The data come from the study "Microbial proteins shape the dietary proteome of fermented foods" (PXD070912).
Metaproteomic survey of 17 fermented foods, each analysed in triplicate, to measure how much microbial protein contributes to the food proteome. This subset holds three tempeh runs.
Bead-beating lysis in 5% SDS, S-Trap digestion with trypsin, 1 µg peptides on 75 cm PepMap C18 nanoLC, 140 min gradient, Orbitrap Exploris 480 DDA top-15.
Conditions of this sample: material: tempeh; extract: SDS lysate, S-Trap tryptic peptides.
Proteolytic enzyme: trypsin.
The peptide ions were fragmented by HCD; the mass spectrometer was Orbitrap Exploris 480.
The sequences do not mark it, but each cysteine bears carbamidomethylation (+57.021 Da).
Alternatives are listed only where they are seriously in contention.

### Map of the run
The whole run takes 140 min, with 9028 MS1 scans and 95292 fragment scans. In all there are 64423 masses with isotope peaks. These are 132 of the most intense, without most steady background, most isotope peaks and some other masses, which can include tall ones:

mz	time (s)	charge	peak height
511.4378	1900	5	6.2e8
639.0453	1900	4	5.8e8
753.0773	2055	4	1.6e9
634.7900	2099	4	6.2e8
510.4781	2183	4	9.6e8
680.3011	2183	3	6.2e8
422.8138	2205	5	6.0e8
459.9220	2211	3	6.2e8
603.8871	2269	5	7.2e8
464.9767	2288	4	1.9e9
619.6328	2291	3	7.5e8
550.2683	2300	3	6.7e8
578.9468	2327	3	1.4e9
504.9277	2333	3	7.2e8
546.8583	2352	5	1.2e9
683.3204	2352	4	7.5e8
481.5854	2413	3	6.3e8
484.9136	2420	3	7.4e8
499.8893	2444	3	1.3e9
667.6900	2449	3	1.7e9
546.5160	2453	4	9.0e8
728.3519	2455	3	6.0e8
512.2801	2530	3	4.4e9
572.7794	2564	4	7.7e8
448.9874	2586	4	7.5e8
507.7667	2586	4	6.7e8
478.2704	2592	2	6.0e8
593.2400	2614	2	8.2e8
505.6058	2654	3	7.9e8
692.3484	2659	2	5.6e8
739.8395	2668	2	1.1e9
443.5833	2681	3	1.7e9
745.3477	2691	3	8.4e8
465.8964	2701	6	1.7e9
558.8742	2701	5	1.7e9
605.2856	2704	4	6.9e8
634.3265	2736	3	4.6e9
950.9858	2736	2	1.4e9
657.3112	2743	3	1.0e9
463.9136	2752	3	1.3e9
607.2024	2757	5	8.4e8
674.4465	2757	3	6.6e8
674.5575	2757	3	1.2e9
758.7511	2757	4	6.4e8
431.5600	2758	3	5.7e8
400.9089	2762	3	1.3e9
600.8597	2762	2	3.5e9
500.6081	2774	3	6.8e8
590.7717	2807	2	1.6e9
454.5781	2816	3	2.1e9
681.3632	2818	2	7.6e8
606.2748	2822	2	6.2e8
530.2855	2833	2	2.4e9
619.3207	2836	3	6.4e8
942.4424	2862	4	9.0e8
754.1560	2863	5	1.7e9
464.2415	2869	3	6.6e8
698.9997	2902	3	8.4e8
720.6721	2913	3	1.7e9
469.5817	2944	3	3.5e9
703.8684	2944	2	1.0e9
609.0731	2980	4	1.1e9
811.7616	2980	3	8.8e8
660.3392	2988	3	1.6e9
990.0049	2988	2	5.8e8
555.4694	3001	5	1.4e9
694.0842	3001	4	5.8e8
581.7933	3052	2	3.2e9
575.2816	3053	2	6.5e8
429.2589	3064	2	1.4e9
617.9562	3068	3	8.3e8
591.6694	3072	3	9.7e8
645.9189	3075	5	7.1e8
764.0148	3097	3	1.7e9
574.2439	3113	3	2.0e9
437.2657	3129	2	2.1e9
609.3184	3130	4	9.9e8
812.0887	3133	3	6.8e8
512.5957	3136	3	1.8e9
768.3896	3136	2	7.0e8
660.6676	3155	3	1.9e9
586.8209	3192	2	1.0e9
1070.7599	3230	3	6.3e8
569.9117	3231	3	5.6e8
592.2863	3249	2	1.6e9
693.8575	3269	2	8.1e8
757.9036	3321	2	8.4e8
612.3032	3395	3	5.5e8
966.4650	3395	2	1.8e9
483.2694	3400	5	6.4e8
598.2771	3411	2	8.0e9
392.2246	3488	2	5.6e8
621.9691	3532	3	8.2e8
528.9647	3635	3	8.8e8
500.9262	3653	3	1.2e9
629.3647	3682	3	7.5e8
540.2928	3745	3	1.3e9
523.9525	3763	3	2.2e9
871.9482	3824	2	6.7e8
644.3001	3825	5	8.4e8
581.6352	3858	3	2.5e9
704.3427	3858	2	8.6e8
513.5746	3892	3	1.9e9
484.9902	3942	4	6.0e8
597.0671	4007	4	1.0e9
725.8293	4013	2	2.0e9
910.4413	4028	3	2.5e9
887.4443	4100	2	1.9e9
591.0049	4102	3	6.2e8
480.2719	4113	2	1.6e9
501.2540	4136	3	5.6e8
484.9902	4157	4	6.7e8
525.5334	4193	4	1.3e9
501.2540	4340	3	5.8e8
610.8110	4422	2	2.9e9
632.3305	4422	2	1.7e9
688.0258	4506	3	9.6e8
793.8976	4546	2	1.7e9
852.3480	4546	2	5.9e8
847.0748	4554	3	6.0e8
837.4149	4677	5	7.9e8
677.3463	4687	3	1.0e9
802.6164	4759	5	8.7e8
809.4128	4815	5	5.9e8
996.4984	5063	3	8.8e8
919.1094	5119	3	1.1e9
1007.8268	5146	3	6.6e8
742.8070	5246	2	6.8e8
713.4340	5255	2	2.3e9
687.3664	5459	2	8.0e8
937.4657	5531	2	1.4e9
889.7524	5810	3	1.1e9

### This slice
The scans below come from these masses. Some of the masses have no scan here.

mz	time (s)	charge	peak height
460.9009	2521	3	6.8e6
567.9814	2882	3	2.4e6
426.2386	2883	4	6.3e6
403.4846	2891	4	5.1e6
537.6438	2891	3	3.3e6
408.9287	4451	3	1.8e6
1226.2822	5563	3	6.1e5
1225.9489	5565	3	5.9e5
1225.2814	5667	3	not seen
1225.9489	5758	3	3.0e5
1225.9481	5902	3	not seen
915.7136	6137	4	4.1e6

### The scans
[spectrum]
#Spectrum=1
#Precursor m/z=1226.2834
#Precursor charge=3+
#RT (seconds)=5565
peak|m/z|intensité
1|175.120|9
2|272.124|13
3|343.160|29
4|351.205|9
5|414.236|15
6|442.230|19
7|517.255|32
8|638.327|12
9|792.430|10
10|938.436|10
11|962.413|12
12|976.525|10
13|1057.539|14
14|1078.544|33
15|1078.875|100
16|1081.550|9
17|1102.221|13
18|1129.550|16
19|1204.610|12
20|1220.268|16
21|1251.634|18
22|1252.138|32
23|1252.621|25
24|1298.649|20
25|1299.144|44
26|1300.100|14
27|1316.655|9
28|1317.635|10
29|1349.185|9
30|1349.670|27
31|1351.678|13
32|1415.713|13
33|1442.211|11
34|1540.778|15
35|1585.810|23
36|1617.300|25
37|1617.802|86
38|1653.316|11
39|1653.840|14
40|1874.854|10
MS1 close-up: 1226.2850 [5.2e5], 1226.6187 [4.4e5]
What it could be:
  VN(+0.98)GVAPGPVWTPIQPASKPAEM(+15.99)IQNLGCEVPMNR picked at isotope +2 (probable, 90%)
Assignments: 175.120 -> y1, 272.124 -> b3, 343.160 -> int N(+0.98)GVA, 351.205 -> int PGPV, 414.236 -> a5, 442.230 -> b5, 517.255 -> y4, 638.327 -> int PGPVWT, 792.430 -> b9, 962.413 -> y8, 976.525 -> b20-17^2, 1129.550 -> y20^2, 1298.649 -> y23^2, 1299.144 -> y23^2 M+1, 1349.185 -> y24^2, 1442.211 -> y25^2, 1585.810 -> b16, 1617.300 -> y29^2, 1617.802 -> y29^2 M+1, 1874.854 -> y16

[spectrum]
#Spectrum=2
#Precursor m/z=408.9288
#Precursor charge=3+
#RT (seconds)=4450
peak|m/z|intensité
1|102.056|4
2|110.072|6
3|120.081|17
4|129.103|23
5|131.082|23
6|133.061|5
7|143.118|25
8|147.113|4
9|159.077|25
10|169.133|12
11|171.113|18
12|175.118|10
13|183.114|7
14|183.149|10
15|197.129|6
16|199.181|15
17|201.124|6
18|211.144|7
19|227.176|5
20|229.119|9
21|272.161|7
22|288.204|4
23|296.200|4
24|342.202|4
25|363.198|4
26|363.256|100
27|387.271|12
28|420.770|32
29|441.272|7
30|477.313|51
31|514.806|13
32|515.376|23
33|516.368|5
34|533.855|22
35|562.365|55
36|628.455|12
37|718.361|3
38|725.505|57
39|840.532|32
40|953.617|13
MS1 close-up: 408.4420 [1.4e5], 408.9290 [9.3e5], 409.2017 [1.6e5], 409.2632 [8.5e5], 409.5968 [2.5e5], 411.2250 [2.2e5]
What it could be:
  TGIIDPLKVIR (confident, 99%)
Assignments: 131.082 -> a2, 143.118 -> int GI-28, 159.077 -> b2, 171.113 -> int GI, 175.118 -> y1, 183.149 -> int PL-28, 199.181 -> int II-28, 201.124 -> int ID-28, 211.144 -> int PL, 227.176 -> int II, 229.119 -> int ID, 272.161 -> b3, 288.204 -> y2, 342.202 -> int IID, 363.256 -> y6^2, 387.271 -> y3, 420.770 -> y7^2, 477.313 -> y8^2, 533.855 -> y9^2, 562.365 -> y10^2, 628.455 -> y5, 725.505 -> y6, 840.532 -> y7, 953.617 -> y8

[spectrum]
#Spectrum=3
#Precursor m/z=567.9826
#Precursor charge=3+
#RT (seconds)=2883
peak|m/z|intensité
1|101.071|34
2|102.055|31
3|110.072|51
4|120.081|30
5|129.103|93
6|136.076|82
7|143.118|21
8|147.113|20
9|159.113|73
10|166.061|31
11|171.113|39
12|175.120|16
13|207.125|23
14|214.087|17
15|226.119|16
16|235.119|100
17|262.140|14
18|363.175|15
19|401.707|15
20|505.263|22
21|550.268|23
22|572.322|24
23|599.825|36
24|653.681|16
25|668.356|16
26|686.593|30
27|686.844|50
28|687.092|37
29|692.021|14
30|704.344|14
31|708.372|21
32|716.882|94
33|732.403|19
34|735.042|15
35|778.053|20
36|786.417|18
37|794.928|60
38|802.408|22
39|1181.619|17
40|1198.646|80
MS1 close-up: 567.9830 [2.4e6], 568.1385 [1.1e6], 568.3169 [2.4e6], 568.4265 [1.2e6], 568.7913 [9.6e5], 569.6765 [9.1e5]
What it could be:
  LGVPHPLQQNLDKDK (confident, 99%)
Assignments: 101.071 -> imm Q, 110.072 -> imm H, 129.103 -> y1-18, 143.118 -> a2, 147.113 -> y1, 171.113 -> b2, 262.140 -> y2, 505.263 -> y4, 599.825 -> y10^2, 668.356 -> y11^2, 708.372 -> y12-17^2, 716.882 -> y12^2, 786.417 -> y14-17^2, 794.928 -> y14^2, 1181.619 -> y10-17, 1198.646 -> y10

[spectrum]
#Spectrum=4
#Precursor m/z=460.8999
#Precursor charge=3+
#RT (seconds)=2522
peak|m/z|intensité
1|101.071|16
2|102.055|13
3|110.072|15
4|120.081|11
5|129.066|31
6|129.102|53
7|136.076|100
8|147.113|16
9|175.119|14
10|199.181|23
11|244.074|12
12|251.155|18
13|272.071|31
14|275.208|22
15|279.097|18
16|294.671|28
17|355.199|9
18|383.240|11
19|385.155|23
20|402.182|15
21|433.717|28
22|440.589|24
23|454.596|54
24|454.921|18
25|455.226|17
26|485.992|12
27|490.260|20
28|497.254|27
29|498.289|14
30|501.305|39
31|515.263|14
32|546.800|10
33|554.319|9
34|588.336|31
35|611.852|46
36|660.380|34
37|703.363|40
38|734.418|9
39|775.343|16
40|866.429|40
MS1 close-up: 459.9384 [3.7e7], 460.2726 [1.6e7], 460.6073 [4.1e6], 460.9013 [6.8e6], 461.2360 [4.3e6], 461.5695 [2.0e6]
What it could be:
  QCLIYDSPEKK (confident, 99%)
Assignments: 101.071 -> a1, 102.055 -> imm E, 129.102 -> y1-18, 136.076 -> imm Y, 147.113 -> y1, 251.155 -> y4^2, 272.071 -> b2-17, 275.208 -> y2, 279.097 -> int YD, 294.671 -> y5^2, 355.199 -> int PEK, 385.155 -> b3-17, 402.182 -> b3, 433.717 -> y7^2, 455.226 -> p-17^3, 490.260 -> y8^2, 497.254 -> b4-18, 501.305 -> y4, 515.263 -> b4, 546.800 -> y9^2, 588.336 -> y5, 703.363 -> y6, 775.343 -> b6-18, 866.429 -> y7

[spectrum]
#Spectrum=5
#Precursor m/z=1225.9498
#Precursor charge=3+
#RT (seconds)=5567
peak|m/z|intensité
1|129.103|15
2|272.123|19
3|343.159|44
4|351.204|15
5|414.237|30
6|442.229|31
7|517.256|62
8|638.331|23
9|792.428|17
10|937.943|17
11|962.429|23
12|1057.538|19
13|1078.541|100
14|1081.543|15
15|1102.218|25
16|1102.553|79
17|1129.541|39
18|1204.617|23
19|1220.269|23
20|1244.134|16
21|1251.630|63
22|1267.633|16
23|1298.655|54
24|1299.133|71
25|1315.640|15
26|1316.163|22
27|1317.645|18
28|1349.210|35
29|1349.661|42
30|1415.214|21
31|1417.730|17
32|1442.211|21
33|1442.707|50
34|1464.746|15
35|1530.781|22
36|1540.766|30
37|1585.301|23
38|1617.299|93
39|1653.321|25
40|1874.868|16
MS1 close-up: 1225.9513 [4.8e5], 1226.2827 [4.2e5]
What it could be:
  VN(+0.98)GVAPGPVWTPIQ(+0.98)PASKPAEM(+15.99)IQNLGCEVPMNR (likely, 70%)
  VN(+0.98)GVAPGPVWTPIQPASKPAEM(+15.99)IQNLGCEVPMNR picked at isotope +1 (unlikely, 15%)
The 1 Da shift has two readings: isotope or deamidation.
Assignments for the leading candidate: 272.123 -> b3, 351.204 -> int PGPV, 414.237 -> a5, 442.229 -> b5, 517.256 -> y4, 638.331 -> int PGPVWT, 792.428 -> b9, 937.943 -> y16^2, 962.429 -> y8, 1129.541 -> y20^2, 1204.617 -> p-64^3, 1220.269 -> p-17^3, 1244.134 -> b24^2, 1299.133 -> y23^2, 1349.210 -> b26-17^2, 1349.661 -> y24^2, 1442.707 -> y25^2, 1540.766 -> y27^2, 1653.321 -> y30^2, 1874.868 -> y16

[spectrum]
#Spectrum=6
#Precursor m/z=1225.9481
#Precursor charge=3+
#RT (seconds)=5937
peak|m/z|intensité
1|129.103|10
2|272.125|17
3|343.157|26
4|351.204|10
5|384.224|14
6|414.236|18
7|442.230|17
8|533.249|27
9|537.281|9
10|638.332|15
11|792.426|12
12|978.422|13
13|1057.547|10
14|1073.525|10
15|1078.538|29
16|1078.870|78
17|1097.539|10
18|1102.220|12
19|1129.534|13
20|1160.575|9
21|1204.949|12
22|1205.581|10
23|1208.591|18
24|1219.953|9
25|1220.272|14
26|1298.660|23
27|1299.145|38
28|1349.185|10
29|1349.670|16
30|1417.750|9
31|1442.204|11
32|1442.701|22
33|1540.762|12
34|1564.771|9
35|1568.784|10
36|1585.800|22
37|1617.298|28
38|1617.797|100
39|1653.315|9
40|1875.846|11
What it could be:
  VN(+0.98)GVAPGPVWTPIQPASKPAEMIQN(+0.98)LGCEVPM(+15.99)NR (possible, 60%)
  VN(+0.98)GVAPGPVWTPIQPASKPAEMIQ(+0.98)NLGCEVPM(+15.99)NR (unlikely, 25%)
The doubt is over which residue is modified.
Assignments for the leading candidate: 272.125 -> b3, 351.204 -> int PGPV, 384.224 -> int PASK, 414.236 -> a5, 442.230 -> b5, 533.249 -> y4, 537.281 -> int PGPVW, 638.332 -> int PGPVWT, 792.426 -> b9, 978.422 -> y8, 1219.953 -> p-18^3, 1220.272 -> p-17^3, 1299.145 -> y23^2, 1349.670 -> y24^2, 1417.750 -> b14, 1442.701 -> y25^2, 1540.762 -> y27^2, 1585.800 -> y29-64^2, 1617.797 -> y29^2, 1653.315 -> y30^2, 1875.846 -> y16

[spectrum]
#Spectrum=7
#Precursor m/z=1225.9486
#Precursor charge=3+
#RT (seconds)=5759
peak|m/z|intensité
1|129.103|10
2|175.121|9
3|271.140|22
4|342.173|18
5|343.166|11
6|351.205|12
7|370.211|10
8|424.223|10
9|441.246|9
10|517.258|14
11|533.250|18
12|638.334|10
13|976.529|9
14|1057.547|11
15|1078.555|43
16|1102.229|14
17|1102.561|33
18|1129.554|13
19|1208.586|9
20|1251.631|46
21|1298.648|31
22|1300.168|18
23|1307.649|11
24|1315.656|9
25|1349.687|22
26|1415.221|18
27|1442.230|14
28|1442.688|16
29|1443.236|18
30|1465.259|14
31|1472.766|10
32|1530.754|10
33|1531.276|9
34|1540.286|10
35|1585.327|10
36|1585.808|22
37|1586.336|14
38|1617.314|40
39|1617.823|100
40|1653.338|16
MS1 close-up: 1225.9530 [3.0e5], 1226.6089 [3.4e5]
What it could be:
  VNGVAPGPVWTPIQPASKPAEM(+15.99)IQNLGCEVPMNR picked at isotope +2 (likely, 75%)
  VNGVAPGPVWTPIQPASKPAEMIQNLGCEVPM(+15.99)NR picked at isotope +2 (unlikely, 5%)
The doubt is over which residue is modified.
Assignments for the leading candidate: 175.121 -> y1, 271.140 -> b3, 351.205 -> int PGPV, 370.211 -> b4, 424.223 -> b5-17, 441.246 -> b5, 517.258 -> y4, 638.334 -> int PGPVWT, 1078.555 -> b11, 1129.554 -> y20^2, 1298.648 -> y23^2, 1300.168 -> b25^2, 1442.230 -> y25^2, 1465.259 -> b28^2, 1531.276 -> y27-18^2, 1540.286 -> y27^2, 1617.314 -> y29^2, 1617.823 -> y29^2 M+1

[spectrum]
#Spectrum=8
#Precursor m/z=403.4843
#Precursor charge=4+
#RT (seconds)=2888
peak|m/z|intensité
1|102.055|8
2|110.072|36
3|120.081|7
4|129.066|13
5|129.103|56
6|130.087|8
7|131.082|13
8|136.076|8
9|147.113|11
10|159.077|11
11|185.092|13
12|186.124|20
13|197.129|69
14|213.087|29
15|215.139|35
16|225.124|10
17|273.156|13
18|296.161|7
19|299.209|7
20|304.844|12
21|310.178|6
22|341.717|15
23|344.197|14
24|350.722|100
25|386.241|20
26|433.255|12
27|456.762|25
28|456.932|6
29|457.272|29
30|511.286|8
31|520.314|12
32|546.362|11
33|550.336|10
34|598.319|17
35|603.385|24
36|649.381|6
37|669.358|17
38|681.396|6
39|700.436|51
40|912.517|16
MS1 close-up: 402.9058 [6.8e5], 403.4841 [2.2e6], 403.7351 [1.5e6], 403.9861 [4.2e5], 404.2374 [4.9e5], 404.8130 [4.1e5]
What it could be:
  EIASGKIPDPGSLKAK (probable, 90%)
Assignments: 102.055 -> a1, 129.103 -> y1-18, 130.087 -> y1-17, 131.082 -> int AS-28, 147.113 -> y1, 159.077 -> int AS, 185.092 -> int PD-28, 186.124 -> int GK, 213.087 -> int PD, 215.139 -> a2, 225.124 -> b2-18, 273.156 -> int SGK, 296.161 -> b3-18, 299.209 -> int GKI, 304.844 -> y9^3, 341.717 -> y7-18^2, 350.722 -> y7^2, 386.241 -> int SGKI, 433.255 -> y13^3, 456.762 -> y9^2, 456.932 -> y14^3, 546.362 -> y5, 603.385 -> y6, 649.381 -> y13^2, 681.396 -> b7-18, 700.436 -> y7, 912.517 -> y9

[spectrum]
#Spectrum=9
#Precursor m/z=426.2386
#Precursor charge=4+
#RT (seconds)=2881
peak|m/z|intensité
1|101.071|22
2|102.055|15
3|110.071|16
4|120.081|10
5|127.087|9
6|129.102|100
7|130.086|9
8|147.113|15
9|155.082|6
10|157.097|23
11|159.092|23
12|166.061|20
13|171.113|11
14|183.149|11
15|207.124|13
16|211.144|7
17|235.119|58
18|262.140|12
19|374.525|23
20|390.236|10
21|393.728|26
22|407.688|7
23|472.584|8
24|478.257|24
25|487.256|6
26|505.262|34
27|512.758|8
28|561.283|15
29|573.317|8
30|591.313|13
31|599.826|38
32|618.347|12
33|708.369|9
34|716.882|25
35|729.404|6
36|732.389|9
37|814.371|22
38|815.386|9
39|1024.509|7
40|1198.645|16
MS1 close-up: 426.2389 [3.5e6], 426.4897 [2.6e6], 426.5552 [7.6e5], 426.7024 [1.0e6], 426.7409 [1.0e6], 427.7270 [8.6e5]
The same neutral mass as scan 3, in a different charge state and at about the same time. The peaks in common include scan 3's b2, y1, y2, y4, y10, y10^2 and y12^2.
What it could be:
  LGVPHPLQQNLDKDK (confident, 99%)
Assignments: 101.071 -> imm Q, 110.071 -> imm H, 129.102 -> y1-18, 130.086 -> y1-17, 147.113 -> y1, 171.113 -> b2, 262.140 -> y2, 390.236 -> y3, 478.257 -> y12^3, 487.256 -> y4-18, 505.262 -> y4, 573.317 -> int PHPLQ, 591.313 -> y10-17^2, 599.826 -> y10^2, 618.347 -> y5, 708.369 -> y12-17^2, 716.882 -> y12^2, 732.389 -> y6, 1198.645 -> y10

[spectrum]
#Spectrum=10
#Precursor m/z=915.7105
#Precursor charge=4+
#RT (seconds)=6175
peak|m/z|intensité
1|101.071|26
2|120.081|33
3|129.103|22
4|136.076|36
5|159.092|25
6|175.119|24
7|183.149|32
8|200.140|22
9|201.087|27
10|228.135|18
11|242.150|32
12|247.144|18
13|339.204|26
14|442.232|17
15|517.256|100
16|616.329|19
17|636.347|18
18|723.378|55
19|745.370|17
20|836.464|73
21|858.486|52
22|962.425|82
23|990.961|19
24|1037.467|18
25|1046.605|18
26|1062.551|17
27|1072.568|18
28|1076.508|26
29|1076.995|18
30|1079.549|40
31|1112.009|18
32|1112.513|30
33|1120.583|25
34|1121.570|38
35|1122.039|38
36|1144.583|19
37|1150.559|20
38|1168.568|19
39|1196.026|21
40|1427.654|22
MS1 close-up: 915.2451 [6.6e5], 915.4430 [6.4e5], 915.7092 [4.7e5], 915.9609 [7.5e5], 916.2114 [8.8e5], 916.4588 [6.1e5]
What it could be:
  VN(+0.98)GVAPGPVWTPIQPASKPAEMIQN(+0.98)LGCEVPMNR (unlikely, 30%)
  VN(+0.98)GVAPGPVWTPIQPASKPAEMIQ(+0.98)NLGCEVPMNR (unlikely, 25%)
The doubt is over which residue is modified.
Assignments for the leading candidate: 101.071 -> imm Q, 159.092 -> imm W, 175.119 -> y1, 228.135 -> int GVA, 339.204 -> int PIQ, 442.232 -> b5, 517.256 -> y4, 616.329 -> y5, 745.370 -> y6, 962.425 -> y8, 1079.549 -> b11, 1122.039 -> y20^2

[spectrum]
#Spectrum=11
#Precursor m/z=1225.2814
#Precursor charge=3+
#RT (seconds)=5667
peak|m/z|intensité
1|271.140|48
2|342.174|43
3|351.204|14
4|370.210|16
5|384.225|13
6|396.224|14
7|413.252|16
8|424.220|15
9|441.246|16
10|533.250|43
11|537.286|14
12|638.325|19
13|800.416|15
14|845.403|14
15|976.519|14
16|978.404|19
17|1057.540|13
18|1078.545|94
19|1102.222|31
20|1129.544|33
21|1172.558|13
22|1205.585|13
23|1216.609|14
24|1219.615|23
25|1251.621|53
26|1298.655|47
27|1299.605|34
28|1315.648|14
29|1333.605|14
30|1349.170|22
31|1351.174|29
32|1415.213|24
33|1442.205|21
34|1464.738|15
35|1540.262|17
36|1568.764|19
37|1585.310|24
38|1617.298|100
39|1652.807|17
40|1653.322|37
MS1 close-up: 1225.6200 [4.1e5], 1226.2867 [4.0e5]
What it could be:
  VNGVAPGPVWTPIQPASKPAEMIQNLGCEVPM(+15.99)NR (probable, 90%)
Assignments: 271.140 -> b3, 351.204 -> int PGPV, 370.210 -> b4, 384.225 -> int PASK, 413.252 -> a5, 424.220 -> b5-17, 441.246 -> b5, 533.250 -> y4, 537.286 -> int PGPVW, 978.404 -> y8, 1129.544 -> y20^2, 1219.615 -> p-17^3, 1298.655 -> y23^2, 1333.605 -> y11, 1349.170 -> y24^2, 1442.205 -> y25^2, 1540.262 -> y27^2, 1568.764 -> y28^2, 1585.310 -> y29-64^2, 1617.298 -> y29^2, 1652.807 -> y30^2, 1653.322 -> y30^2 M+1

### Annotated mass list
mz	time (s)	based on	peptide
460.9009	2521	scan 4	QCLIYDSPEKK
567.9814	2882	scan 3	LGVPHPLQQNLDKDK
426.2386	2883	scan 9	LGVPHPLQQNLDKDK
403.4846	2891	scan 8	EIASGKIPDPGSLKAK
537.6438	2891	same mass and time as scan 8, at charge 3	EIASGKIPDPGSLKAK
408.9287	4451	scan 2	TGIIDPLKVIR
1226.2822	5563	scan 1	VN(+0.98)GVAPGPVWTPIQPASKPAEM(+15.99)IQNLGCEVPMNR picked at isotope +2
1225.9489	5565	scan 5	VN(+0.98)GVAPGPVWTPIQ(+0.98)PASKPAEM(+15.99)IQNLGCEVPMNR (uncertain)
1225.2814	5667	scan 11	VNGVAPGPVWTPIQPASKPAEMIQNLGCEVPM(+15.99)NR
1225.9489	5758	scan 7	VNGVAPGPVWTPIQPASKPAEM(+15.99)IQNLGCEVPMNR picked at isotope +2 (site uncertain)
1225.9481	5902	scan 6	VN(+0.98)GVAPGPVWTPIQPASKPAEMIQN(+0.98)LGCEVPM(+15.99)NR (uncertain)
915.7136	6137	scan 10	VN(+0.98)GVAPGPVWTPIQPASKPAEMIQN(+0.98)LGCEVPMNR (only a guess)